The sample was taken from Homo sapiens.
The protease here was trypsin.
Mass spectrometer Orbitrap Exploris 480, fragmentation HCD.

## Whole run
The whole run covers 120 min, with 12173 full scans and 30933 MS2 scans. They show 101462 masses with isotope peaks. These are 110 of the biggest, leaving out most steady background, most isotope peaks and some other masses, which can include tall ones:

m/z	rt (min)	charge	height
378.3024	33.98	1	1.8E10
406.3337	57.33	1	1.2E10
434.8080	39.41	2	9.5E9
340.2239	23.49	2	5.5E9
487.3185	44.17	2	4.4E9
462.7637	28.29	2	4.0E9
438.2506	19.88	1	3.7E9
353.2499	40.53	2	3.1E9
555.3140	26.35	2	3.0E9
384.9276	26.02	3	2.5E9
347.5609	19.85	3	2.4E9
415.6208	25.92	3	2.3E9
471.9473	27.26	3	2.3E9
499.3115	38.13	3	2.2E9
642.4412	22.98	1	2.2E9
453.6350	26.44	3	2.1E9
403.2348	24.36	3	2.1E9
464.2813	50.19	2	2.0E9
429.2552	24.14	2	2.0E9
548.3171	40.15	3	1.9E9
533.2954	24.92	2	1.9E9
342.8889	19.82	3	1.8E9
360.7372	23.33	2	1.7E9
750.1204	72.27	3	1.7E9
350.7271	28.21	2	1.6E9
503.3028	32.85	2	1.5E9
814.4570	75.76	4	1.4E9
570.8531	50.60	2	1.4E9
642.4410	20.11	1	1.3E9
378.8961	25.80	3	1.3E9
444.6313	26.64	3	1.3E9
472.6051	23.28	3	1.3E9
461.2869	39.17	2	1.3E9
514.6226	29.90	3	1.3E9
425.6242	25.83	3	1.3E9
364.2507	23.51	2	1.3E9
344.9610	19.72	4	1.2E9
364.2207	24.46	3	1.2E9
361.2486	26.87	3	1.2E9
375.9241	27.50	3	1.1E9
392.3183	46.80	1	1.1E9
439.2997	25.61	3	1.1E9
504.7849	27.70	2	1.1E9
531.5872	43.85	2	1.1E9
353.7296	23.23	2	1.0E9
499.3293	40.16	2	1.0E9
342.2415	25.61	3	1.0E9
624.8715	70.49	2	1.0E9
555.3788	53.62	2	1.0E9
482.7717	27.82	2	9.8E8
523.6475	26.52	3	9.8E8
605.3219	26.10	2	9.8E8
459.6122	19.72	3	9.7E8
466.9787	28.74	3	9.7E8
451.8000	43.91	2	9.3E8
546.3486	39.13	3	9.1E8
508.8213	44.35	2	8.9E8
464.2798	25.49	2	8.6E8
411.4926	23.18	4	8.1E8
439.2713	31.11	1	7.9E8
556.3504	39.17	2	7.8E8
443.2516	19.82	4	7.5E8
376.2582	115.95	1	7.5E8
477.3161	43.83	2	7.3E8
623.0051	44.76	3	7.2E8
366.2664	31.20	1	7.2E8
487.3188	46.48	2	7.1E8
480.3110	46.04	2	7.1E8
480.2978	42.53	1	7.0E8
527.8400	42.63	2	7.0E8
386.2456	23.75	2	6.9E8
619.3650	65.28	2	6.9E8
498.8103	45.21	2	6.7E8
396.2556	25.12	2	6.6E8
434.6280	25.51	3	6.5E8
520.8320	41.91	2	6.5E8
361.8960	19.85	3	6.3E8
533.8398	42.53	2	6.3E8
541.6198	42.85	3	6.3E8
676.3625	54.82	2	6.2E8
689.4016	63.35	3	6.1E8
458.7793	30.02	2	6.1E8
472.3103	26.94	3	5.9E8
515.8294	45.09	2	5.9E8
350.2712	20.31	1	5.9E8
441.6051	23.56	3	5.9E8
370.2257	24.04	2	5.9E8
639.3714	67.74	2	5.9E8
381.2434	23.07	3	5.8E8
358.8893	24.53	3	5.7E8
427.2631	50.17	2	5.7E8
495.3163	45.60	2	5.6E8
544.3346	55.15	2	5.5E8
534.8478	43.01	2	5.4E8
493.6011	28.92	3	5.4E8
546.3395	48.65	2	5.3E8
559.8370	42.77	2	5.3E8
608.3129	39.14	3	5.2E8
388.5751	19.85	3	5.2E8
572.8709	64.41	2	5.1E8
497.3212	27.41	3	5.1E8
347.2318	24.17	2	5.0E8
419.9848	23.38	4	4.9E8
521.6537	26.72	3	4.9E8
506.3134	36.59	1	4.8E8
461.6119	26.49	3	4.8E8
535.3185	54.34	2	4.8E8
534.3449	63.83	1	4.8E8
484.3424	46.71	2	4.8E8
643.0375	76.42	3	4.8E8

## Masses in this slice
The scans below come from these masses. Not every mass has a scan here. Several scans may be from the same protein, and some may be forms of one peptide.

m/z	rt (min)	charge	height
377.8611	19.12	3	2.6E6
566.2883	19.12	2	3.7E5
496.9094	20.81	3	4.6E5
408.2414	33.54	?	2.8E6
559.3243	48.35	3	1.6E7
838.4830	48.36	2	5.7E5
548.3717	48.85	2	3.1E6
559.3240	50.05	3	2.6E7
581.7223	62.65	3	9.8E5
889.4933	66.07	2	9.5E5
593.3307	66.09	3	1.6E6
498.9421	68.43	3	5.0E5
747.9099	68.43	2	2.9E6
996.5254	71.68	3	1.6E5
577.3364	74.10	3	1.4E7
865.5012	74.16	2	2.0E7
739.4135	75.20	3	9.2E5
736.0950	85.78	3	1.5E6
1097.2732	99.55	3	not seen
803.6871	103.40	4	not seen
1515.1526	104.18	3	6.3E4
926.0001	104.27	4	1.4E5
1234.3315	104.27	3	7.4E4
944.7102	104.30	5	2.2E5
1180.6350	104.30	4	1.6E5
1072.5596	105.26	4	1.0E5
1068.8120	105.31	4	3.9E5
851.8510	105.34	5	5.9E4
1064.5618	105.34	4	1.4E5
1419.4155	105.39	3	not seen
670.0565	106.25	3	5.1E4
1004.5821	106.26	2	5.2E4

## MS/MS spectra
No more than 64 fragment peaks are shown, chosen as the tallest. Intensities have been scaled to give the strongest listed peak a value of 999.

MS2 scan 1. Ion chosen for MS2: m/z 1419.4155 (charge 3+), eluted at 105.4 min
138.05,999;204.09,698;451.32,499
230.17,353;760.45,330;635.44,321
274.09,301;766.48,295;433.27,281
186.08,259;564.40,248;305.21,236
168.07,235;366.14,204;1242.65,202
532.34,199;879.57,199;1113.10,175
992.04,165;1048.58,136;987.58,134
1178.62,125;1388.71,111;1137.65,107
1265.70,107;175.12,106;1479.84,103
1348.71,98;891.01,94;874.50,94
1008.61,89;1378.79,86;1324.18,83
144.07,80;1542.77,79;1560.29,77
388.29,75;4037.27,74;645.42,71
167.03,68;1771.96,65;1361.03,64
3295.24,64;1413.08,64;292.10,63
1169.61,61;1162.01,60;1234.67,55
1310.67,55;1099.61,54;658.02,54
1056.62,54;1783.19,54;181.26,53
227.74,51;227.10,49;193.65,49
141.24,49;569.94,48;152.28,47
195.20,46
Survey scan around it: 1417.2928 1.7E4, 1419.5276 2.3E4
Putative IDs:
- (+304.21)-QVLDNLTMEK(+304.21)SDLEMQYETLQEELMALK(+304.21) via the M+1 peak	99%
From: Keratin, type I cytoskeletal 9 (KRT9, P35527) (or a close relative), a common contaminant
Assigned peaks: 451.32 = y1 +K(+304.21), 564.40 = y2 +L, 635.44 = y3 +A, 766.48 = y4 +M, 879.57 = y5 +L, 1008.61 = y6 +E, 1137.65 = y7 +E, 1265.70 = y8 +Q, 1378.79 = y9 +L, 1479.84 = y10 +T, 433.27 = b1 +(+304.21)-Q, 532.34 = b2 +V, 645.42 = b3 +L, 760.45 = b4 +D, 874.50 = b5 +N, 987.58 = b6 +L, 1348.71 = b9 +TME, 891.01 = b10(2+) +K(+304.21), 992.04 = b12(2+) +SD, 1048.58 = b13(2+) +L, 1113.10 = b14(2+) +E, 1178.62 = b15(2+) +M, 1242.65 = b16(2+) +Q, 1324.18 = b17(2+) +Y, 1388.71 = b18(2+) +E, 1169.61 = b15-H2O(2+), 1413.08 = precursor-H2O(3+), 305.21 = intact tag

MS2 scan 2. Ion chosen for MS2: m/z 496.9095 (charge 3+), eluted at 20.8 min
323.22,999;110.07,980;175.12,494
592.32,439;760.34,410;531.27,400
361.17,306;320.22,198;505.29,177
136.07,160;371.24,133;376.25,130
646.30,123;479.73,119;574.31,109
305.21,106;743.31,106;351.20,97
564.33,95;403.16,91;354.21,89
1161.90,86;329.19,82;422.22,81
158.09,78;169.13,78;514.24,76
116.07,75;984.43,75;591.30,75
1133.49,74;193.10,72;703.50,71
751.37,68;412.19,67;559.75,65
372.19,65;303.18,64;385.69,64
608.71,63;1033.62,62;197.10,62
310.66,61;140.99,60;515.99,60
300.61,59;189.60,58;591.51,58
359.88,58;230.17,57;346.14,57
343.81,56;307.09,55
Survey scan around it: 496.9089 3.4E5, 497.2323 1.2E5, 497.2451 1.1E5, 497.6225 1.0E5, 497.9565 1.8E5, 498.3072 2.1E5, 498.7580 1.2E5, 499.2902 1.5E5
Putative IDs:
- (+304.21)-AESHNDC(+57.02)PVR	99%
From: Uridine phosphorylase 1 (UPP1, Q16831)
Assigned peaks: 175.12 = y1 +R, 371.24 = y3 +PV, 531.27 = y4 +C(+57.02), 646.30 = y5 +D, 760.34 = y6 +N, 984.43 = y8 +SH, 376.25 = b1 +(+304.21)-A, 505.29 = b2 +E, 592.32 = b3 +S, 422.22 = b5(2+) +HN, 479.73 = b6(2+) +D, 559.75 = b7(2+) +C(+57.02), 158.09 = y1-NH3, 354.21 = y3-NH3, 514.24 = y4-NH3, 743.31 = y6-NH3, 574.31 = b3-H2O, 564.33 = a3, 110.07 = Imm-H, 305.21 = intact tag

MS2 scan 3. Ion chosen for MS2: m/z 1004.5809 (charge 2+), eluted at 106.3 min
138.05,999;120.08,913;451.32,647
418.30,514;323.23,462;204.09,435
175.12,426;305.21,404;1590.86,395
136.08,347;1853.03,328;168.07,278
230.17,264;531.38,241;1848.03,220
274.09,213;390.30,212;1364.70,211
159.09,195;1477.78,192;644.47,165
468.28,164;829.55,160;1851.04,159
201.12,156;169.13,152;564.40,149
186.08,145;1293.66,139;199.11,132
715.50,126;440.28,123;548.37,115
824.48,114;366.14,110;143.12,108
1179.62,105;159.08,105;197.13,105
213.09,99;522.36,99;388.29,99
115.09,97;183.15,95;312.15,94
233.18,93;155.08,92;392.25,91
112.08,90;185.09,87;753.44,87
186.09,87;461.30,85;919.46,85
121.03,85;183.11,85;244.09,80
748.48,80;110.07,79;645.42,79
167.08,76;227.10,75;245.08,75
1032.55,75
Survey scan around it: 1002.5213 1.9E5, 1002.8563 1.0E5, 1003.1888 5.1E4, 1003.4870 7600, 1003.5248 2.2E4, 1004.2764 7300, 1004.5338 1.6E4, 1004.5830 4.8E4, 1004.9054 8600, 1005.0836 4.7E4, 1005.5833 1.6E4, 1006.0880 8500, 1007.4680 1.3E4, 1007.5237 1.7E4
Putative IDs:
- (+304.21)-ILLANFLAQTEALMR	99%
From: Glucose-6-phosphate isomerase (GPI, P06744)
Assigned peaks: 175.12 = y1 +R, 919.46 = y8, 1032.55 = y9 +L, 1179.62 = y10 +F, 1293.66 = y11 +N, 1364.70 = y12 +A, 1477.78 = y13 +L, 1590.86 = y14 +L, 418.30 = b1 +(+304.21)-I, 531.38 = b2 +L, 644.47 = b3 +L, 715.50 = b4 +A, 829.55 = b5 +N, 390.30 = a1, 120.08 = Imm-F, 305.21 = intact tag

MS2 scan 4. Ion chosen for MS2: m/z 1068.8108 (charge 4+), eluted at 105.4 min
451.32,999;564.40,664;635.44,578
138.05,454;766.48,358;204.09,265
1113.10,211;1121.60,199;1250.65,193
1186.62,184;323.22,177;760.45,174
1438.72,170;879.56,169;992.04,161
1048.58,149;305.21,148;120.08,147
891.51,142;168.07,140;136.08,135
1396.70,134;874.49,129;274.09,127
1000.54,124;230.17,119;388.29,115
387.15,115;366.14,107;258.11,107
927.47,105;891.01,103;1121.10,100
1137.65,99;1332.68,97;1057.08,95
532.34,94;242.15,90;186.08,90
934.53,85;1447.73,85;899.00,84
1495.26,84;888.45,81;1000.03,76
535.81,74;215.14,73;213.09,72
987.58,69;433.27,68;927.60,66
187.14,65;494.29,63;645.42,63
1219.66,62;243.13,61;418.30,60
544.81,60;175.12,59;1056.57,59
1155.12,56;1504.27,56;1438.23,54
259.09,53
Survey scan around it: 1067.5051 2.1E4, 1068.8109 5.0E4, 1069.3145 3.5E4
Putative IDs:
- (+304.21)-QVLDNLTMEK(+304.21)SDLEM(+15.99)QYETLQEELMALK(+304.21) via the M+1 peak	95%
From: Keratin, type I cytoskeletal 9 (KRT9, P35527) (or a close relative), a common contaminant
Assigned peaks: 451.32 = y1 +K(+304.21), 564.40 = y2 +L, 635.44 = y3 +A, 766.48 = y4 +M, 879.56 = y5 +L, 1137.65 = y7 +EE, 433.27 = b1 +(+304.21)-Q, 532.34 = b2 +V, 645.42 = b3 +L, 760.45 = b4 +D, 874.49 = b5 +N, 987.58 = b6 +L, 1219.66 = b8 +TM, 891.01 = b10(2+) +EK(+304.21), 934.53 = b11(2+) +S, 992.04 = b12(2+) +D, 1048.58 = b13(2+) +L, 1113.10 = b14(2+) +E, 1186.62 = b15(2+) +M(+15.99), 1250.65 = b16(2+) +Q, 1396.70 = b18(2+) +YE, 1438.23 = b19-H2O(2+), 1438.72 = b19-NH3(2+), 1495.26 = b20-NH3(2+), 187.14 = internal LT-CO, 215.14 = internal LT, 242.15 = internal LQ, 243.13 = internal LE, 258.11 = internal QE, 259.09 = internal EE, 387.15 = internal QEE, 136.08 = Imm-Y, 305.21 = intact tag, 891.51 = b10(2+) iso1

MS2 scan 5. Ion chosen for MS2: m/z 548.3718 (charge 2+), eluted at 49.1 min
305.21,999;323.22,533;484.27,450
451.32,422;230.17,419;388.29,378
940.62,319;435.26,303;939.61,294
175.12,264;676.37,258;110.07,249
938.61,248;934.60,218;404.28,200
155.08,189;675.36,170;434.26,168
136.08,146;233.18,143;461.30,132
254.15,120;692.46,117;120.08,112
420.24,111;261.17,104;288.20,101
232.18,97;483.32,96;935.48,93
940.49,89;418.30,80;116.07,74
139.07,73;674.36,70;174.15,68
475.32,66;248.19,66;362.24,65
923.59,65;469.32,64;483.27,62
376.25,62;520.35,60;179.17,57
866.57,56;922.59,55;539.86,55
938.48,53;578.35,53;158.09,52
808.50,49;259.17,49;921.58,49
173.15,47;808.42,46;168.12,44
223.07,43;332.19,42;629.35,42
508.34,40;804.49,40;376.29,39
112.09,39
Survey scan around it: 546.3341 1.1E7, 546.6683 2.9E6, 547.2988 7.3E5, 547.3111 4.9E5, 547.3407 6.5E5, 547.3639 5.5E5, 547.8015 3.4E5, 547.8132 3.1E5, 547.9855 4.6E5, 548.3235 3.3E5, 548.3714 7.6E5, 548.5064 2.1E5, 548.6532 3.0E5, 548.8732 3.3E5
Putative IDs: unassigned

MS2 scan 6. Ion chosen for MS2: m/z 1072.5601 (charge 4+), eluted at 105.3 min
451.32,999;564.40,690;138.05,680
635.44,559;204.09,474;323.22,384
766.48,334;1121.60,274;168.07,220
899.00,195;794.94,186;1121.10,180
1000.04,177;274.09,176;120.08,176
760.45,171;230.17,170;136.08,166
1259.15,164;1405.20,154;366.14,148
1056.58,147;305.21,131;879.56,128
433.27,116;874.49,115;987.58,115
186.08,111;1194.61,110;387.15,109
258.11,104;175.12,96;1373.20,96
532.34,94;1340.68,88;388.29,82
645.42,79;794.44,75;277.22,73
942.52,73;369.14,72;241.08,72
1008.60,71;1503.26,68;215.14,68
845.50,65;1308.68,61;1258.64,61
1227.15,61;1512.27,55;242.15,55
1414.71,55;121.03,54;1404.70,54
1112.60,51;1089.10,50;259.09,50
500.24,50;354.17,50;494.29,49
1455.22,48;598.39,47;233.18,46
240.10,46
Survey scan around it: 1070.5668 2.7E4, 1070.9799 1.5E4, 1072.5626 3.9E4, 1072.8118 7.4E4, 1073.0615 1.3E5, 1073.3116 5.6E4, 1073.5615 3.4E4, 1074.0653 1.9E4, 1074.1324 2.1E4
Putative IDs:
- (+304.21)-QVLDNLTM(+15.99)EK(+304.21)SDLEM(+15.99)QYETLQEELMALK(+304.21)	99%
From: Keratin, type I cytoskeletal 9 (KRT9, P35527) (or a close relative), a common contaminant
Assigned peaks: 451.32 = y1 +K(+304.21), 564.40 = y2 +L, 635.44 = y3 +A, 766.48 = y4 +M, 879.56 = y5 +L, 1008.60 = y6 +E, 433.27 = b1 +(+304.21)-Q, 532.34 = b2 +V, 645.42 = b3 +L, 760.45 = b4 +D, 874.49 = b5 +N, 987.58 = b6 +L, 899.00 = b10(2+), 942.52 = b11(2+) +S, 1000.04 = b12(2+) +D, 1056.58 = b13(2+) +L, 1121.10 = b14(2+) +E, 1194.61 = b15(2+) +M(+15.99), 1258.64 = b16(2+) +Q, 1404.70 = b18(2+) +YE, 1455.22 = b19(2+) +T, 215.14 = internal LT, 240.10 = internal QE-H2O, 241.08 = internal EE-H2O, 242.15 = internal LQ, 258.11 = internal QE, 259.09 = internal EE, 369.14 = internal QEE-H2O, 387.15 = internal QEE, 500.24 = internal LQEE, 136.08 = Imm-Y, 305.21 = intact tag, 1121.60 = b14(2+) iso1, 1259.15 = b16(2+) iso1, 1405.20 = b18(2+) iso1

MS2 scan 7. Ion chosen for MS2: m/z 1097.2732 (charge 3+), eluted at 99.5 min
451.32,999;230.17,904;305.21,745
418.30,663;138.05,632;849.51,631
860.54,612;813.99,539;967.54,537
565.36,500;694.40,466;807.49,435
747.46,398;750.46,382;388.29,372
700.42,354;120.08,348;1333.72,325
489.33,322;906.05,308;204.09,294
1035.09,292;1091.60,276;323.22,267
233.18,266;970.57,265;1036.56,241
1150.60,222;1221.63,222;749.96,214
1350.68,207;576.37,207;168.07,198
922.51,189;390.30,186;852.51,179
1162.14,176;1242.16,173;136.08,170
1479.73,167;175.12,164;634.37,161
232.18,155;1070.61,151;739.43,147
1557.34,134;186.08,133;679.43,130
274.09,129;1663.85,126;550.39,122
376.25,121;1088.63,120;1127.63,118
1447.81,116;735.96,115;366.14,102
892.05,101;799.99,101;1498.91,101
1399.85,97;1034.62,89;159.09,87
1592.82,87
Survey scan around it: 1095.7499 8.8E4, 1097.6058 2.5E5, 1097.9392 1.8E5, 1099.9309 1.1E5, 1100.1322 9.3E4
Putative IDs:
- (+304.21)-LASYLDK(+304.21)VQALEEANNDLENK(+304.21)	99%
From: Keratin, type I cytoskeletal 9 (KRT9, P35527) (or a close relative), a common contaminant
Assigned peaks: 451.32 = y1 +K(+304.21), 565.36 = y2 +N, 694.40 = y3 +E, 807.49 = y4 +L, 922.51 = y5 +D, 1036.56 = y6 +N, 1150.60 = y7 +N, 1221.63 = y8 +A, 1350.68 = y9 +E, 1479.73 = y10 +E, 1592.82 = y11 +L, 1663.85 = y12 +A, 1162.14 = y15(2+) +K(+304.21)VQ, 418.30 = b1 +(+304.21)-L, 489.33 = b2 +A, 576.37 = b3 +S, 739.43 = b4 +Y, 852.51 = b5 +L, 967.54 = b6 +D, 1399.85 = b7 +K(+304.21), 700.42 = b7(2+), 1498.91 = b8 +V, 749.96 = b8(2+), 813.99 = b9(2+) +Q, 849.51 = b10(2+) +A, 906.05 = b11(2+) +L, 970.57 = b12(2+) +E, 1035.09 = b13(2+) +E, 1070.61 = b14(2+) +A, 1127.63 = b15(2+) +N, 1242.16 = b17(2+) +ND, 390.30 = a1, 1091.60 = precursor-NH3(3+), 136.08 = Imm-Y, 305.21 = intact tag, 750.46 = b8(2+) iso1

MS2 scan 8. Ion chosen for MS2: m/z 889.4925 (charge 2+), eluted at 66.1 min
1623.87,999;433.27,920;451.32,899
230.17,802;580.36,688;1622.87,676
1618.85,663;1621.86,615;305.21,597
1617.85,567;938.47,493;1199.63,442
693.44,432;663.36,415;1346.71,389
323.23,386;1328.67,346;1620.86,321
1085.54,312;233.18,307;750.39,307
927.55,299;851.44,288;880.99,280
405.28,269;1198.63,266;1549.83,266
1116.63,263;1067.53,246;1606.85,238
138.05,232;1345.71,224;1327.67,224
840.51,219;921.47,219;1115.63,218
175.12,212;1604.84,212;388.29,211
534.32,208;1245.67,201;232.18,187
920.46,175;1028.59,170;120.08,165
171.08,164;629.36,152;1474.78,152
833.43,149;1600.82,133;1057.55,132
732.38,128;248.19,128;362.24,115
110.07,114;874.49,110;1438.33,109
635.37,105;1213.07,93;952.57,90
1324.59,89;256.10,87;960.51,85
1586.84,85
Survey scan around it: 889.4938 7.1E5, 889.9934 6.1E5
Putative IDs:
- (+304.21)-QTESTSFLEK(+304.21)	99%
From: Proteasome subunit alpha type-6 (PSMA6, P60900)
Assigned peaks: 451.32 = y1 +K(+304.21), 580.36 = y2 +E, 693.44 = y3 +L, 840.51 = y4 +F, 927.55 = y5 +S, 1028.59 = y6 +T, 1115.63 = y7 +S, 1345.71 = y9 +TE, 433.27 = b1 +(+304.21)-Q, 534.32 = b2 +T, 663.36 = b3 +E, 750.39 = b4 +S, 851.44 = b5 +T, 938.47 = b6 +S, 1085.54 = b7 +F, 1198.63 = b8 +L, 1327.67 = b9 +E, 732.38 = b4-H2O, 833.43 = b5-H2O, 920.46 = b6-H2O, 1067.53 = b7-H2O, 405.28 = a1, 635.37 = a3, 1057.55 = a7, 880.99 = precursor-NH3(2+), 120.08 = Imm-F, 305.21 = intact tag, 1116.63 = y7 iso1, 1328.67 = b9 iso1

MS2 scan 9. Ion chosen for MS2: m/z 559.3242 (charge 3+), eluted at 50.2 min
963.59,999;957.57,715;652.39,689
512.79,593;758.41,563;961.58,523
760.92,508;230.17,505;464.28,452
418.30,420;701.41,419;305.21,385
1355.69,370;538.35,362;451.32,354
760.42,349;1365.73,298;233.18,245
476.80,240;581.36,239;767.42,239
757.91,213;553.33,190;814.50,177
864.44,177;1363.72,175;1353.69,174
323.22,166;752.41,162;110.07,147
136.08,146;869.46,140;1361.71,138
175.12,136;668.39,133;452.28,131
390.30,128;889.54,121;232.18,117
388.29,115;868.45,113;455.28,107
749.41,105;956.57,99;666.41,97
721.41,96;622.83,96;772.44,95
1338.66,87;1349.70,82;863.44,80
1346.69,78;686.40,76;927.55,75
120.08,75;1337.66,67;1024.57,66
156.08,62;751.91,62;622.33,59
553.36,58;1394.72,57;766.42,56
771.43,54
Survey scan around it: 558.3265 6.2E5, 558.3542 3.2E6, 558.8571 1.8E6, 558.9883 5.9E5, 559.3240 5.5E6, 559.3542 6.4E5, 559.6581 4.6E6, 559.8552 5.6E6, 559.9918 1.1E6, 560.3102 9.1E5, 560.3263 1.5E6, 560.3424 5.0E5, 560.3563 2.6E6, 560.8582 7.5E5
Putative IDs:
- (+304.21)-FTISRDNSK(+304.21)	99%
From: Immunoglobulin heavy variable 3-23 (IGHV3-23, P01764) (or a close relative)
Assigned peaks: 451.32 = y1 +K(+304.21), 538.35 = y2 +S, 652.39 = y3 +N, 767.42 = y4 +D, 452.28 = b1 +(+304.21)-F, 553.33 = b2 +T, 666.41 = b3 +I, 455.28 = b5(2+) +SR, 1024.57 = b6 +D, 512.79 = b6(2+), 749.41 = y4-H2O, 120.08 = Imm-F, 305.21 = intact tag

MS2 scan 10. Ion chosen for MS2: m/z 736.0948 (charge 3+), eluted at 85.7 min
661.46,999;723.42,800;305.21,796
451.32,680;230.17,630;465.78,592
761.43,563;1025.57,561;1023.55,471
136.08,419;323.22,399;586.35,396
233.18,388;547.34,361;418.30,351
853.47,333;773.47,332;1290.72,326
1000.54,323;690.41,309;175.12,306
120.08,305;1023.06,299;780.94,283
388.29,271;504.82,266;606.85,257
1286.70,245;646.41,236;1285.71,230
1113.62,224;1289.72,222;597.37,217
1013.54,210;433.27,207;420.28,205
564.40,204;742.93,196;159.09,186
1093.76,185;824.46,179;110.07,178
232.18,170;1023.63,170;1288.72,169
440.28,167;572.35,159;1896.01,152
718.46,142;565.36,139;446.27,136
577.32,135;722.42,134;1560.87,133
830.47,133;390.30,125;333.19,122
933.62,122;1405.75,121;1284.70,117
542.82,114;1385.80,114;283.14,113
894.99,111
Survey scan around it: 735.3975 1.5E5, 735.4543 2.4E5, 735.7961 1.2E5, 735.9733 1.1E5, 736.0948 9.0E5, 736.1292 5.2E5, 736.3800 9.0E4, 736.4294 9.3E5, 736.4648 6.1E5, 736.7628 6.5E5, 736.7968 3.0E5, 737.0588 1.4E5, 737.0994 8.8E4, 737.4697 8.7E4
Putative IDs:
- (+304.21)-LEVN(+0.98)K(+304.21)YQYLLTGR	99%
From: Metalloproteinase inhibitor 3 (TIMP3, P35625)
Assigned peaks: 175.12 = y1 +R, 333.19 = y3 +TG, 446.27 = y4 +L, 722.42 = y6 +YL, 1013.54 = y8 +YQ, 723.42 = y9(2+) +K(+304.21), 1560.87 = y10 +N(+0.98), 780.94 = y10(2+), 830.47 = y11(2+) +V, 894.99 = y12(2+) +E, 418.30 = b1 +(+304.21)-L, 547.34 = b2 +E, 646.41 = b3 +V, 761.43 = b4 +N(+0.98), 597.37 = b5(2+) +K(+304.21), 742.93 = b7(2+) +YQ, 824.46 = b8(2+) +Y, 390.30 = a1, 136.08 = Imm-Y, 305.21 = intact tag

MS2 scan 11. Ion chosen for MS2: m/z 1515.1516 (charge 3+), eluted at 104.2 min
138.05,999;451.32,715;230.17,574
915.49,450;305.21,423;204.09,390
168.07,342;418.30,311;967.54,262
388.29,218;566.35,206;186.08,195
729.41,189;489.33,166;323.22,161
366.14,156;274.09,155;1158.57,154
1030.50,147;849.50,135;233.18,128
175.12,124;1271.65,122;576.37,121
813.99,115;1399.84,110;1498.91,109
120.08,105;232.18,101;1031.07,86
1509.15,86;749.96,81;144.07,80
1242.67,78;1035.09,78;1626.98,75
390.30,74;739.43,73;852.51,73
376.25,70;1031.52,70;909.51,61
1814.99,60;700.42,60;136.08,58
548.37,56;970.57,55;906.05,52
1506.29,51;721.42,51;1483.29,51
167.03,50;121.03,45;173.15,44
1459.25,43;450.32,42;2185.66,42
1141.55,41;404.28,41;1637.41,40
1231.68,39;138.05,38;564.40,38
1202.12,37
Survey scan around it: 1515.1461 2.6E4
Putative IDs:
- (+304.21)-LASYLDK(+304.21)VQALEEANN(+0.98)DLENK(+304.21)IQDWYDK(+304.21)	35%
- (+304.21)-LASYLDK(+304.21)VQALEEAN(+0.98)NDLENK(+304.21)IQDWYDK(+304.21)	35%
- (+304.21)-LASYLDK(+304.21)VQALEEANNDLENK(+304.21)IQDWYDK(+304.21) via the M+1 peak	15%
From: Keratin, type I cytoskeletal 9 (KRT9, P35527) (or a close relative), a common contaminant
Assigned peaks under the best match: 451.32 = y1 +K(+304.21), 566.35 = y2 +D, 729.41 = y3 +Y, 915.49 = y4 +W, 1158.57 = y6 +QD, 1271.65 = y7 +I, 909.51 = y9(2+) +NK(+304.21), 1459.25 = y19(2+), 418.30 = b1 +(+304.21)-L, 489.33 = b2 +A, 576.37 = b3 +S, 739.43 = b4 +Y, 852.51 = b5 +L, 967.54 = b6 +D, 1399.84 = b7 +K(+304.21), 700.42 = b7(2+), 1498.91 = b8 +V, 749.96 = b8(2+), 1626.98 = b9 +Q, 813.99 = b9(2+), 849.50 = b10(2+) +A, 906.05 = b11(2+) +L, 970.57 = b12(2+) +E, 1035.09 = b13(2+) +E, 1242.67 = b17(2+), 1814.99 = b24(2+), 1141.55 = y6-NH3, 721.42 = b4-H2O, 390.30 = a1, 548.37 = a3, 1509.15 = precursor-H2O(3+), 136.08 = Imm-Y, 305.21 = intact tag

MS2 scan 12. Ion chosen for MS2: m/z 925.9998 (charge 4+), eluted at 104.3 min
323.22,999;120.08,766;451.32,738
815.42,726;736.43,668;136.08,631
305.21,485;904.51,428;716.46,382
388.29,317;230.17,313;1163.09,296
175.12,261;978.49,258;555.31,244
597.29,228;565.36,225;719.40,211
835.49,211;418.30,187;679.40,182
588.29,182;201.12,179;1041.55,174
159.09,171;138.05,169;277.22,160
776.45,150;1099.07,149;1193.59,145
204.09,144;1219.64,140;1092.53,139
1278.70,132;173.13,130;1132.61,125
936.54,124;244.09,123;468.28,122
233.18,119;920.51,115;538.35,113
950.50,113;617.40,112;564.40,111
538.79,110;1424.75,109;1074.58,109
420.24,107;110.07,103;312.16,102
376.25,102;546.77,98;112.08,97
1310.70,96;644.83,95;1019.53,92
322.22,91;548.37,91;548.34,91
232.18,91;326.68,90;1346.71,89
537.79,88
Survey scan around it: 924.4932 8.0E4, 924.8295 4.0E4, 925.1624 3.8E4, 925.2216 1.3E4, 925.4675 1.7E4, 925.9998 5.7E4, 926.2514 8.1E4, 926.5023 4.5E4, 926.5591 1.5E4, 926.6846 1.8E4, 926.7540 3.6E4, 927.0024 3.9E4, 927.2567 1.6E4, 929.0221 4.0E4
Putative IDs:
- (+304.21)-YSPYYNTIDDLK(+304.21)DQIVDLTVGNNK(+304.21)	99%
From: Keratin, type I cytoskeletal 9 (KRT9, P35527) (or a close relative), a common contaminant
Assigned peaks: 451.32 = y1 +K(+304.21), 565.36 = y2 +N, 679.40 = y3 +N, 736.43 = y4 +G, 835.49 = y5 +V, 936.54 = y6 +T, 468.28 = b1 +(+304.21)-Y, 555.31 = b2 +S, 815.42 = b4 +PY, 978.49 = b5 +Y, 1092.53 = b6 +N, 1193.59 = b7 +T, 1041.55 = b12(2+), 1099.07 = b13(2+) +D, 1163.09 = b14(2+) +Q, 1219.64 = b15(2+) +I, 548.34 = y2-NH3, 719.40 = y4-NH3, 1424.75 = b19-H2O(2+), 173.13 = internal TV-CO, 201.12 = internal TV, 244.09 = internal DQ, 776.45 = internal DDLK(+304.21), 136.08 = Imm-Y, 305.21 = intact tag

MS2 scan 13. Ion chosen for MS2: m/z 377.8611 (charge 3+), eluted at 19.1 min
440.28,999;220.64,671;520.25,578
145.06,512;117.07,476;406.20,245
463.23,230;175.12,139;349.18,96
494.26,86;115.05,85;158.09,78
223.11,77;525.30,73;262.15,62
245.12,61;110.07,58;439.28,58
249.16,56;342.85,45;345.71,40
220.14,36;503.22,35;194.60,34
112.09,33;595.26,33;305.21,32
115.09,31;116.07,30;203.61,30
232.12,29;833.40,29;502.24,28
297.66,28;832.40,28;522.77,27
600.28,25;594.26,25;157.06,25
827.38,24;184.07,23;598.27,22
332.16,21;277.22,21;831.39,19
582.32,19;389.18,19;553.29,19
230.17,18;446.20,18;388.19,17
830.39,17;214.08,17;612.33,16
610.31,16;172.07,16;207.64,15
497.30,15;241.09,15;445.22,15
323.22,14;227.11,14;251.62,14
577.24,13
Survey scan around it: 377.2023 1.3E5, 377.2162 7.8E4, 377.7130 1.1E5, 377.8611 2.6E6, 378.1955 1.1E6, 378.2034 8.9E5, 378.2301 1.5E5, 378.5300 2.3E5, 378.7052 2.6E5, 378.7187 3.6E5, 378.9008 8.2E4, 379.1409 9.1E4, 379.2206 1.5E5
Putative IDs:
- (+304.21)-SGYGGGSSR	99%
From: Keratin, type I cytoskeletal 9 (KRT9, P35527) (or a close relative), a common contaminant
Assigned peaks: 175.12 = y1 +R, 262.15 = y2 +S, 349.18 = y3 +S, 406.20 = y4 +G, 203.61 = y4(2+), 463.23 = y5 +G, 232.12 = y5(2+), 520.25 = y6 +G, 612.33 = b3 +(+304.21)-SGY, 158.09 = y1-NH3, 245.12 = y2-NH3, 332.16 = y3-NH3, 388.19 = y4-H2O, 389.18 = y4-NH3, 194.60 = y4-H2O(2+), 445.22 = y5-H2O, 446.20 = y5-NH3, 223.11 = y5-H2O(2+), 502.24 = y6-H2O, 503.22 = y6-NH3, 251.62 = y6-H2O(2+), 172.07 = internal GGG, 112.09 = Imm-R-NH3, 305.21 = intact tag

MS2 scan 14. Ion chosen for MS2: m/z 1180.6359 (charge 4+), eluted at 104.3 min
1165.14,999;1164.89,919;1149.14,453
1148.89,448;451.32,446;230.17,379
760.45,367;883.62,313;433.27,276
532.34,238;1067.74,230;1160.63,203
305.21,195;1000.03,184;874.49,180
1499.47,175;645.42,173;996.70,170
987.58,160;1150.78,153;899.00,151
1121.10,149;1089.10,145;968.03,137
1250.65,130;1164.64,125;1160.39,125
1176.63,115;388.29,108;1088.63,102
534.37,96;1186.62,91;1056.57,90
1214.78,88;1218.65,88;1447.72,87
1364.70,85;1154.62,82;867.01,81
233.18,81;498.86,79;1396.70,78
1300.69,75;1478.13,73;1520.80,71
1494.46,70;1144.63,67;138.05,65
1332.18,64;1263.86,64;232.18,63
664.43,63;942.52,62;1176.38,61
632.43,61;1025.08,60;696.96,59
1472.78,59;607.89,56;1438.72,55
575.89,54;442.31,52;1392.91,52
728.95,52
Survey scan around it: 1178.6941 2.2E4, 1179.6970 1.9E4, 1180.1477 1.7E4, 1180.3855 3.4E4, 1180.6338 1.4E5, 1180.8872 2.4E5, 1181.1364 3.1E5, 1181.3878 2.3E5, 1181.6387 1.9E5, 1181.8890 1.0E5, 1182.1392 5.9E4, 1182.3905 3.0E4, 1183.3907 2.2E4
Relative to scan 6, this peptide measures about 432.30 Da heavier. Shared peaks include scan 6's b5, b6, b10(2+), b11(2+), b12(2+), b13(2+), b14(2+) and y1. Moved by the same mass: scan 6's y2 to 996.70 (y3 here), y3 to 1067.74 (y4 here).
Putative IDs:
- (+304.21)-QVLDNLTM(+15.99)EK(+304.21)SDLEMQYETLQEELM(+15.99)ALK(+304.21)K(+304.21)	99%
From: Keratin, type I cytoskeletal 9 (KRT9, P35527) (or a close relative), a common contaminant
Assigned peaks: 451.32 = y1 +K(+304.21), 883.62 = y2 +K(+304.21), 442.31 = y2(2+), 996.70 = y3 +L, 498.86 = y3(2+), 1067.74 = y4 +A, 534.37 = y4(2+), 1214.78 = y5 +M(+15.99), 607.89 = y5(2+), 664.43 = y6(2+) +L, 728.95 = y7(2+) +E, 433.27 = b1 +(+304.21)-Q, 532.34 = b2 +V, 645.42 = b3 +L, 760.45 = b4 +D, 874.49 = b5 +N, 987.58 = b6 +L, 1088.63 = b7 +T, 1364.70 = b9 +M(+15.99)E, 899.00 = b10(2+) +K(+304.21), 942.52 = b11(2+) +S, 1000.03 = b12(2+) +D, 1056.57 = b13(2+) +L, 1121.10 = b14(2+) +E, 1186.62 = b15(2+) +M, 1250.65 = b16(2+) +Q, 1332.18 = b17(2+) +Y, 1396.70 = b18(2+) +E, 1150.78 = y5-CH4SO, 575.89 = y5-CH4SO(2+), 1263.86 = y6-CH4SO, 632.43 = y6-CH4SO(2+), 1392.91 = y7-CH4SO, 696.96 = y7-CH4SO(2+), 1438.72 = b19-NH3(2+), 1164.64 = precursor-CH4SO(4+), 1176.38 = precursor-NH3(4+), 305.21 = intact tag, 1176.63 = precursor-NH3(4+) iso1

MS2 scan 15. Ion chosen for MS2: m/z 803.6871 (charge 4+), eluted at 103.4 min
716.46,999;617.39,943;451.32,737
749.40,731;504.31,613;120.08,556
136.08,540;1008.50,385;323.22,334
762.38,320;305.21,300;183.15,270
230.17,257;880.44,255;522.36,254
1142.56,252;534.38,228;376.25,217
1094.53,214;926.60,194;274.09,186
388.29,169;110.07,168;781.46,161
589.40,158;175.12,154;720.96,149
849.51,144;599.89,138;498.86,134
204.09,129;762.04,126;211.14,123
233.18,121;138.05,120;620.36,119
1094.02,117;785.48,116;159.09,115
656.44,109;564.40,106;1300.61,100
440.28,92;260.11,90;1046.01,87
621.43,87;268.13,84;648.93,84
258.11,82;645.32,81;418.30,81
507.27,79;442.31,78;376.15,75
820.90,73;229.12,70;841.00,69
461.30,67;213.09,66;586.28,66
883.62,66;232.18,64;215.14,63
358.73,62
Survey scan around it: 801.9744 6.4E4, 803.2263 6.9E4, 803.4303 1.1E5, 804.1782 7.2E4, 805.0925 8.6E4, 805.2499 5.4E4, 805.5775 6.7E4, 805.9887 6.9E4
Relative to scan 14, this peptide measures about 1507.80 Da lighter. The peaks in common include that scan's y1, y2, y2(2+), y3(2+) and y4(2+).
Putative IDs:
- (+304.21)-SDLEMQYETLQEELMALK(+304.21)K(+304.21)	99%
From: Keratin, type I cytoskeletal 9 (KRT9, P35527) (or a close relative), a common contaminant
Assigned peaks: 451.32 = y1 +K(+304.21), 883.62 = y2 +K(+304.21), 442.31 = y2(2+), 498.86 = y3(2+) +L, 534.38 = y4(2+) +A, 599.89 = y5(2+) +M, 656.44 = y6(2+) +L, 720.96 = y7(2+) +E, 785.48 = y8(2+) +E, 849.51 = y9(2+) +Q, 507.27 = b2 +(+304.21)-SD, 620.36 = b3 +L, 749.40 = b4 +E, 880.44 = b5 +M, 1008.50 = b6 +Q, 1300.61 = b8 +YE, 841.00 = y9-NH3(2+), 136.08 = Imm-Y, 305.21 = intact tag

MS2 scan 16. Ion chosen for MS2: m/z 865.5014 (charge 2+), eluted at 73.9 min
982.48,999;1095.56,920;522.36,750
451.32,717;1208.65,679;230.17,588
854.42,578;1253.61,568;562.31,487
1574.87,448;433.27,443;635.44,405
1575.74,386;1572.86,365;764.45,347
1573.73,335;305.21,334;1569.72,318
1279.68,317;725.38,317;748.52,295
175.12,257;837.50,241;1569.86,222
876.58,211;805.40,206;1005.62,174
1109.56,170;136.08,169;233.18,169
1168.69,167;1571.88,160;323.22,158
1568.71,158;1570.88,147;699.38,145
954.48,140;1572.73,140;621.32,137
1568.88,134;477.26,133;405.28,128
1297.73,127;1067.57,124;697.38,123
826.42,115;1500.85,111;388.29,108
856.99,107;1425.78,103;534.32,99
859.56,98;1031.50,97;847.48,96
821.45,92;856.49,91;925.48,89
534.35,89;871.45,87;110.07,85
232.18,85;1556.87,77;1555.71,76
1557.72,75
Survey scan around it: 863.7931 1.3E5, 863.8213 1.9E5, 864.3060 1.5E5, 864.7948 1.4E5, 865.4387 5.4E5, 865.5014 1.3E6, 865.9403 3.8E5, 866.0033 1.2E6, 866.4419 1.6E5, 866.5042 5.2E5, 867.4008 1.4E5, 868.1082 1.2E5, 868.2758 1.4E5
Putative IDs:
- (+304.21)-QEYEQLIAK(+304.21)	99%
From: Keratin, type I cytoskeletal 9 (KRT9, P35527) (or a close relative), a common contaminant
Assigned peaks: 451.32 = y1 +K(+304.21), 522.36 = y2 +A, 635.44 = y3 +I, 748.52 = y4 +L, 876.58 = y5 +Q, 1005.62 = y6 +E, 1168.69 = y7 +Y, 1297.73 = y8 +E, 433.27 = b1 +(+304.21)-Q, 562.31 = b2 +E, 725.38 = b3 +Y, 854.42 = b4 +E, 982.48 = b5 +Q, 1095.56 = b6 +L, 1208.65 = b7 +I, 1279.68 = b8 +A, 859.56 = y5-NH3, 405.28 = a1, 534.32 = a2, 697.38 = a3, 826.42 = a4, 954.48 = a5, 1067.57 = a6, 856.49 = precursor-H2O(2+), 856.99 = precursor-NH3(2+), 136.08 = Imm-Y, 305.21 = intact tag
Looks chimeric with: (+304.21)-GDGSPSPEYTLFR, 2+, precursor 865.44. Ions: 175.12 = y1, 477.26 = b2, 621.32 = b4, 699.38 = y5, 805.40 = b6, 925.48 = y7, 1031.50 = b8, 1109.56 = y9, 1253.61 = y11

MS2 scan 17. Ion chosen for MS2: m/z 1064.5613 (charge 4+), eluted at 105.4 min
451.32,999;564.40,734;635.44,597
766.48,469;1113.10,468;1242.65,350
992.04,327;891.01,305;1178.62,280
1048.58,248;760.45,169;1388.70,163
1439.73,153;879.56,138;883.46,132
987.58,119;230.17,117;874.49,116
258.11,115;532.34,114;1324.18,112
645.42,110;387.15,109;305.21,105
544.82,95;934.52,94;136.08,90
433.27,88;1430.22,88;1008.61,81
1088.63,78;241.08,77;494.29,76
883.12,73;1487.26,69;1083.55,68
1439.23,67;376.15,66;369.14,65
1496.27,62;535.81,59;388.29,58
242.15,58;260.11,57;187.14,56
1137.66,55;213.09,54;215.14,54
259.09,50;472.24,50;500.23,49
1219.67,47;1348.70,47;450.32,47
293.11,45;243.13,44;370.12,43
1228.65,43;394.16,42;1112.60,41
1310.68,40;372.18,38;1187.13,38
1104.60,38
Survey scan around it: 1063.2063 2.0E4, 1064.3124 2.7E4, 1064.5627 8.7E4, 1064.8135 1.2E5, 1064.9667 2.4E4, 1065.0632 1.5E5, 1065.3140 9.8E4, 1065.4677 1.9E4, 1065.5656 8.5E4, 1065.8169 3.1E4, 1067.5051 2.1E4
Compared with scan 6, this peptide measures about 32.00 Da lighter. Shared peaks include scan 6's b5, b6, y1, y2, y3, y4, y5 and y6. Shifted by that mass, divided by the ion's charge: that scan's b15(2+) to 1178.62, b16(2+) to 1242.65, b18(2+) to 1388.70, b19(2+) to 1439.23.
Putative IDs:
- (+304.21)-QVLDNLTMEK(+304.21)SDLEMQYETLQEELMALK(+304.21)	99%
From: Keratin, type I cytoskeletal 9 (KRT9, P35527) (or a close relative), a common contaminant
Assigned peaks: 451.32 = y1 +K(+304.21), 564.40 = y2 +L, 635.44 = y3 +A, 766.48 = y4 +M, 879.56 = y5 +L, 1008.61 = y6 +E, 433.27 = b1 +(+304.21)-Q, 532.34 = b2 +V, 645.42 = b3 +L, 760.45 = b4 +D, 874.49 = b5 +N, 987.58 = b6 +L, 1088.63 = b7 +T, 1219.67 = b8 +M, 1348.70 = b9 +E, 891.01 = b10(2+) +K(+304.21), 934.52 = b11(2+) +S, 992.04 = b12(2+) +D, 1048.58 = b13(2+) +L, 1113.10 = b14(2+) +E, 1178.62 = b15(2+) +M, 1242.65 = b16(2+) +Q, 1324.18 = b17(2+) +Y, 1388.70 = b18(2+) +E, 1439.23 = b19(2+) +T, 1104.60 = b14-NH3(2+), 1430.22 = b19-H2O(2+), 1487.26 = b20-NH3(2+), 187.14 = internal LT-CO, 215.14 = internal LT, 241.08 = internal EE-H2O, 242.15 = internal LQ, 243.13 = internal LE, 258.11 = internal QE, 259.09 = internal EE, 260.11 = internal MQ, 293.11 = internal YE, 369.14 = internal QEE-H2O, 372.18 = internal EEL, 376.15 = internal YET-H2O, 387.15 = internal QEE, 394.16 = internal YET, 472.24 = internal ETLQ, 500.23 = internal LQEE, 136.08 = Imm-Y, 305.21 = intact tag, 1439.73 = b19(2+) iso1

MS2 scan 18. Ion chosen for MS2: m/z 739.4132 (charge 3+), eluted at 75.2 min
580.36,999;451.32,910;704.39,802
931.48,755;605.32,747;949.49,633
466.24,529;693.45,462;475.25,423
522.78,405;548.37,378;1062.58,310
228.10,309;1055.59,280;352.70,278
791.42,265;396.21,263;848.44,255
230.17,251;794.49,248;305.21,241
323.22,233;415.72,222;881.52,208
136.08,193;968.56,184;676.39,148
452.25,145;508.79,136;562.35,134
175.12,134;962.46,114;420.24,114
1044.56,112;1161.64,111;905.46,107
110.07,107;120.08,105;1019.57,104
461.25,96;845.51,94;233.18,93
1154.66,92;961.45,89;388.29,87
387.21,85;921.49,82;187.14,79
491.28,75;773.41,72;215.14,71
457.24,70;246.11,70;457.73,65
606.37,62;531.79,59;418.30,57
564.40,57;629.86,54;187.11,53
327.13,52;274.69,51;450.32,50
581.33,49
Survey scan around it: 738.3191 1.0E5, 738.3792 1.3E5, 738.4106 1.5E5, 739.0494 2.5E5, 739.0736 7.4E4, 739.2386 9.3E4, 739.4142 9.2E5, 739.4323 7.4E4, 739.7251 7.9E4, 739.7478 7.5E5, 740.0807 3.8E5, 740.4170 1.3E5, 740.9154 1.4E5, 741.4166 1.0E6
Putative IDs:
- (+304.21)-DANVSGTLVSSSTLEK(+304.21)	99%
From: PRKC apoptosis WT1 regulator protein (PAWR, Q96IZ0)
Assigned peaks: 451.32 = y1 +K(+304.21), 580.36 = y2 +E, 693.45 = y3 +L, 794.49 = y4 +T, 881.52 = y5 +S, 968.56 = y6 +S, 1055.59 = y7 +S, 1154.66 = y8 +V, 420.24 = b1 +(+304.21)-D, 491.28 = b2 +A, 605.32 = b3 +N, 704.39 = b4 +V, 791.42 = b5 +S, 848.44 = b6 +G, 949.49 = b7 +T, 1062.58 = b8 +L, 1161.64 = b9 +V, 562.35 = y2-H2O, 676.39 = y10-NH3(2+), 773.41 = b5-H2O, 931.48 = b7-H2O, 1044.56 = b8-H2O, 921.49 = a7, 187.11 = internal VS, 187.14 = internal TL-CO, 215.14 = internal TL, 228.10 = internal SGT-H2O, 246.11 = internal SGT, 305.21 = intact tag

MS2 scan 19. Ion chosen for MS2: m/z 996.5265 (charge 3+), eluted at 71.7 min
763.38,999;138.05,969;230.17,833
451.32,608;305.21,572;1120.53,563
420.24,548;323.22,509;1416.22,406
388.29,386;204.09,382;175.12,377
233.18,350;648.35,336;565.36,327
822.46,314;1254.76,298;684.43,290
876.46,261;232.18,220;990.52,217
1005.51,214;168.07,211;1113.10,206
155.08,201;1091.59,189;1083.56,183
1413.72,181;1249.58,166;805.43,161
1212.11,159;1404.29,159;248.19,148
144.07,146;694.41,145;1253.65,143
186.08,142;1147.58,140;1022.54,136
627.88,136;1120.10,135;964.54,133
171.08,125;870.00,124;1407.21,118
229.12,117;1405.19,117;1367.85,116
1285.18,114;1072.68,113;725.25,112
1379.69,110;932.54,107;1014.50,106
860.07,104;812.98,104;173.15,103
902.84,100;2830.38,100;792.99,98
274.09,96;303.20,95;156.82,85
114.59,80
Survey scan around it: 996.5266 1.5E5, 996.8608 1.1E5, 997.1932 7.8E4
Putative IDs:
- (+304.21)-DLDDIEDENEQLK(+304.21)QENK(+304.21)	99%
From: PRKC apoptosis WT1 regulator protein (PAWR, Q96IZ0)
Assigned peaks: 451.32 = y1 +K(+304.21), 565.36 = y2 +N, 694.41 = y3 +E, 822.46 = y4 +Q, 1254.76 = y5 +K(+304.21), 627.88 = y5(2+), 1367.85 = y6 +L, 684.43 = y6(2+), 812.98 = y8(2+) +EQ, 870.00 = y9(2+) +N, 1113.10 = y13(2+), 420.24 = b1 +(+304.21)-D, 648.35 = b3 +LD, 763.38 = b4 +D, 876.46 = b5 +I, 1005.51 = b6 +E, 1120.53 = b7 +D, 1249.58 = b8 +E, 1083.56 = b13(2+), 1147.58 = b14(2+) +Q, 1212.11 = b15(2+) +E, 805.43 = y4-NH3, 990.52 = precursor-H2O(3+), 229.12 = internal LD, 305.21 = intact tag

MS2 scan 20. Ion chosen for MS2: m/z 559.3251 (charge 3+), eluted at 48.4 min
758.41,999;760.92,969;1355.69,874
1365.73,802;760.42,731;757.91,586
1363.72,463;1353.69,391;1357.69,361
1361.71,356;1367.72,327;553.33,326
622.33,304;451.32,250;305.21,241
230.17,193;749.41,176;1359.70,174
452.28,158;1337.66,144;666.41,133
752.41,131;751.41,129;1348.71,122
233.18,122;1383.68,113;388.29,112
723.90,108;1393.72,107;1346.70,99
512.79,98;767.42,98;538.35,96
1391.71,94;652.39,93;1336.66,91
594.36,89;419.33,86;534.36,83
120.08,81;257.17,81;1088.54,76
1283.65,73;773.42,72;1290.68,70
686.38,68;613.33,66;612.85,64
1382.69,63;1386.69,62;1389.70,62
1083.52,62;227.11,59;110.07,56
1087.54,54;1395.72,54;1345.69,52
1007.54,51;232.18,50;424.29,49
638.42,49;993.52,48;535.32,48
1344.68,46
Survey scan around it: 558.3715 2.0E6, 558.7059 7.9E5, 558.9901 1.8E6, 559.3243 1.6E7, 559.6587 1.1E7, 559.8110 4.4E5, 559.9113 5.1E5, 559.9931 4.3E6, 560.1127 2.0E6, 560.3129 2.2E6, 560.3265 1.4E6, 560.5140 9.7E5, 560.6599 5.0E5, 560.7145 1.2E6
Same precursor as scan 9, but 2 min earlier. The peaks in common include scan 9's b1, b2, b3, b6(2+), y1, y2, y3 and y4.
Putative IDs:
- (+304.21)-FTISRDNSK(+304.21)	99%
From: Immunoglobulin heavy variable 3-23 (IGHV3-23, P01764) (or a close relative)
Assigned peaks: 451.32 = y1 +K(+304.21), 538.35 = y2 +S, 652.39 = y3 +N, 767.42 = y4 +D, 612.85 = y8(2+), 452.28 = b1 +(+304.21)-F, 553.33 = b2 +T, 666.41 = b3 +I, 512.79 = b6(2+) +SRD, 613.33 = b8(2+) +NS, 749.41 = y4-H2O, 993.52 = y6-NH3, 535.32 = b2-H2O, 1007.54 = b6-NH3, 424.29 = a1, 638.42 = a3, 120.08 = Imm-F, 305.21 = intact tag

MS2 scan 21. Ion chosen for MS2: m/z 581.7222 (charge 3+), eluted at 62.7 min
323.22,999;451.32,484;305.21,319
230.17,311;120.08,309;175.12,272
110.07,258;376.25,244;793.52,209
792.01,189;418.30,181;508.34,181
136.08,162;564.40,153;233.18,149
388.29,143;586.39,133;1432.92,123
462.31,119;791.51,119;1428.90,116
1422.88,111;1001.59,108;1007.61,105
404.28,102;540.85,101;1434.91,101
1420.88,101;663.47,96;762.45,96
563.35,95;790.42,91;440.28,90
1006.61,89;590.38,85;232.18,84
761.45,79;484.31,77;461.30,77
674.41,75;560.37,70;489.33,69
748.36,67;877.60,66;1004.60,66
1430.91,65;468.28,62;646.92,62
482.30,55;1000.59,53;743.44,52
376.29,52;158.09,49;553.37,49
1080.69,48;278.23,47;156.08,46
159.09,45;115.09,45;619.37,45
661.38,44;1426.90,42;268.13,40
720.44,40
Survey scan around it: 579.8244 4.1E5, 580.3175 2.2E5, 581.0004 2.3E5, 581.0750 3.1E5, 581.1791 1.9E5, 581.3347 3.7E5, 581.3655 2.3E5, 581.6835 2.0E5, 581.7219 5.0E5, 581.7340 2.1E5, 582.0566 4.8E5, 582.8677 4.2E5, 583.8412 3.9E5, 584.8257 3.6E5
Putative IDs:
- (+304.21)-K(+304.21)ETIVLK(+304.21)	40%
- (+304.21)-K(+304.21)ETLVLK(+304.21)	40%
- something else	20%
The I/L forms fit the peaks equally well.
From: Rho GDP-dissociation inhibitor 2 (ARHGDIB, P52566) (or a close relative)
Assigned peaks under the best match: 451.32 = y1 +K(+304.21), 564.40 = y2 +L, 663.47 = y3 +V, 877.60 = y5 +TI, 484.31 = b3(2+) +(+304.21)-K(+304.21)ET, 1080.69 = b4 +I, 540.85 = b4(2+), 590.38 = b5(2+) +V, 646.92 = b6(2+) +L, 305.21 = intact tag

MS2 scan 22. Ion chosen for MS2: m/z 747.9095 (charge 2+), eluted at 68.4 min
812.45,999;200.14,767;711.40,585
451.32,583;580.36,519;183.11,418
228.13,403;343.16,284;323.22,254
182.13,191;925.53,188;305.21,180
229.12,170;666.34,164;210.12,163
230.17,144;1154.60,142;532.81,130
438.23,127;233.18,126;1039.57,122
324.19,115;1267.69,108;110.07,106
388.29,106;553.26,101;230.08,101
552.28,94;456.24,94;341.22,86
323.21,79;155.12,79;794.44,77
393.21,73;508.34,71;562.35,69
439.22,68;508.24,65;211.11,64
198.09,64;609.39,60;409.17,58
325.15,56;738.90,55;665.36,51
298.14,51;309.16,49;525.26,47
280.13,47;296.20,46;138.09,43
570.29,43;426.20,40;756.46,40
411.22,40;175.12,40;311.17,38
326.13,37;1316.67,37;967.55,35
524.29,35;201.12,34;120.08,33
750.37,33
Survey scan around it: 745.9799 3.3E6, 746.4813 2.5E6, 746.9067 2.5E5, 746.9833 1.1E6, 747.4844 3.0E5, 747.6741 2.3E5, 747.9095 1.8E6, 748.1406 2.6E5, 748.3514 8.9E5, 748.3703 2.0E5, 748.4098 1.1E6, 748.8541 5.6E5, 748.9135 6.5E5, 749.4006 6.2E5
Putative IDs:
- QVLDNLTMEK(+304.21)	99%
From: Keratin, type I cytoskeletal 9 (KRT9, P35527) (or a close relative), a common contaminant
Assigned peaks: 451.32 = y1 +K(+304.21), 580.36 = y2 +E, 711.40 = y3 +M, 812.45 = y4 +T, 925.53 = y5 +L, 1039.57 = y6 +N, 1154.60 = y7 +D, 1267.69 = y8 +L, 228.13 = b2 +QV, 341.22 = b3 +L, 456.24 = b4 +D, 570.29 = b5 +N, 562.35 = y2-H2O, 794.44 = y4-H2O, 210.12 = b2-H2O, 211.11 = b2-NH3, 323.21 = b3-H2O, 324.19 = b3-NH3, 438.23 = b4-H2O, 439.22 = b4-NH3, 552.28 = b5-H2O, 553.26 = b5-NH3, 665.36 = b6-H2O, 666.34 = b6-NH3, 200.14 = a2, 738.90 = precursor-H2O(2+), 201.12 = internal LD-CO, 229.12 = internal LD, 230.08 = internal DN, 343.16 = internal LDN, 305.21 = intact tag

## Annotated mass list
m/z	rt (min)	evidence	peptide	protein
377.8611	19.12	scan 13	(+304.21)-SGYGGGSSR	KRT9 (or a close relative), a contaminant
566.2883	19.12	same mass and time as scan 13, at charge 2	(+304.21)-SGYGGGSSR	KRT9 (or a close relative), a contaminant
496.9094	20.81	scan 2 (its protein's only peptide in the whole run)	(+304.21)-AESHNDC(+57.02)PVR	UPP1 (rests on one peptide)
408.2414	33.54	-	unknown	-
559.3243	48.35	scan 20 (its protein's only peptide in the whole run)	(+304.21)-FTISRDNSK(+304.21)	IGHV3-23 (or a close relative) (rests on one peptide)
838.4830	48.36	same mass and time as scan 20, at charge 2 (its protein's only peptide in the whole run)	(+304.21)-FTISRDNSK(+304.21)	IGHV3-23 (or a close relative) (rests on one peptide)
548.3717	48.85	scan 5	unknown	-
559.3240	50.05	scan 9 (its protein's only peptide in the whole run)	(+304.21)-FTISRDNSK(+304.21)	IGHV3-23 (or a close relative) (rests on one peptide)
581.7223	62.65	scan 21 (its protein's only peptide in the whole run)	(+304.21)-K(+304.21)ETIVLK(+304.21) (I or L uncertain)	ARHGDIB (or a close relative) (rests on one peptide)
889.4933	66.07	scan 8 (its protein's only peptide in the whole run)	(+304.21)-QTESTSFLEK(+304.21)	PSMA6 (rests on one peptide)
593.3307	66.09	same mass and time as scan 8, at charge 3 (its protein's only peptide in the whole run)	(+304.21)-QTESTSFLEK(+304.21)	PSMA6 (rests on one peptide)
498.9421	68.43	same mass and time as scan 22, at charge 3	QVLDNLTMEK(+304.21)	KRT9 (or a close relative), a contaminant
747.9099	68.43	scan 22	QVLDNLTMEK(+304.21)	KRT9 (or a close relative), a contaminant
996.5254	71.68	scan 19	(+304.21)-DLDDIEDENEQLK(+304.21)QENK(+304.21)	PAWR
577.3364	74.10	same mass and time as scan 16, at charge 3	(+304.21)-QEYEQLIAK(+304.21)	KRT9 (or a close relative), a contaminant
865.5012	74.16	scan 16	(+304.21)-QEYEQLIAK(+304.21)	KRT9 (or a close relative), a contaminant
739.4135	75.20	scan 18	(+304.21)-DANVSGTLVSSSTLEK(+304.21)	PAWR
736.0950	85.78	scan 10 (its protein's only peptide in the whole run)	(+304.21)-LEVN(+0.98)K(+304.21)YQYLLTGR	TIMP3 (rests on one peptide)
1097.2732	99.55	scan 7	(+304.21)-LASYLDK(+304.21)VQALEEANNDLENK(+304.21)	KRT9 (or a close relative), a contaminant
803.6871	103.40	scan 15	(+304.21)-SDLEMQYETLQEELMALK(+304.21)K(+304.21)	KRT9 (or a close relative), a contaminant
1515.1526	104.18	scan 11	(+304.21)-LASYLDK(+304.21)VQALEEANN(+0.98)DLENK(+304.21)IQDWYDK(+304.21) (modification uncertain)	KRT9 (or a close relative), a contaminant
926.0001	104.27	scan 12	(+304.21)-YSPYYNTIDDLK(+304.21)DQIVDLTVGNNK(+304.21)	KRT9 (or a close relative), a contaminant
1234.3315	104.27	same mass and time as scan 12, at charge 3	(+304.21)-YSPYYNTIDDLK(+304.21)DQIVDLTVGNNK(+304.21)	KRT9 (or a close relative), a contaminant
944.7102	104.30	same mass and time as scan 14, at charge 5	(+304.21)-QVLDNLTM(+15.99)EK(+304.21)SDLEMQYETLQEELM(+15.99)ALK(+304.21)K(+304.21)	KRT9 (or a close relative), a contaminant
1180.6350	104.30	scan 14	(+304.21)-QVLDNLTM(+15.99)EK(+304.21)SDLEMQYETLQEELM(+15.99)ALK(+304.21)K(+304.21)	KRT9 (or a close relative), a contaminant
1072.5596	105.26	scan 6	(+304.21)-QVLDNLTM(+15.99)EK(+304.21)SDLEM(+15.99)QYETLQEELMALK(+304.21)	KRT9 (or a close relative), a contaminant
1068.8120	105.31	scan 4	(+304.21)-QVLDNLTMEK(+304.21)SDLEM(+15.99)QYETLQEELMALK(+304.21) via the M+1 peak	KRT9 (or a close relative), a contaminant
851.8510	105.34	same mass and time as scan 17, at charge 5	(+304.21)-QVLDNLTMEK(+304.21)SDLEMQYETLQEELMALK(+304.21)	KRT9 (or a close relative), a contaminant
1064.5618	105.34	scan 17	(+304.21)-QVLDNLTMEK(+304.21)SDLEMQYETLQEELMALK(+304.21)	KRT9 (or a close relative), a contaminant
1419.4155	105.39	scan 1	(+304.21)-QVLDNLTMEK(+304.21)SDLEMQYETLQEELMALK(+304.21) via the M+1 peak	KRT9 (or a close relative), a contaminant
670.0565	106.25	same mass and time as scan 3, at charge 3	(+304.21)-ILLANFLAQTEALMR	GPI
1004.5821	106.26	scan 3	(+304.21)-ILLANFLAQTEALMR	GPI

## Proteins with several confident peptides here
- Scans 1, 4, 6, 7, 11, 12, 13, 14, 15, 16, 17 and 22: 9 peptides of Keratin, type I cytoskeletal 9 (KRT9, P35527), a common contaminant. These scans cover residues 51-59, 164-191, 201-224, 262-290 and 328-336 of its 623 residues.
- Scans 18 and 19: 2 peptides of PRKC apoptosis WT1 regulator protein (PAWR, Q96IZ0). These scans cover residues 255-270 and 313-329 of its 340 residues.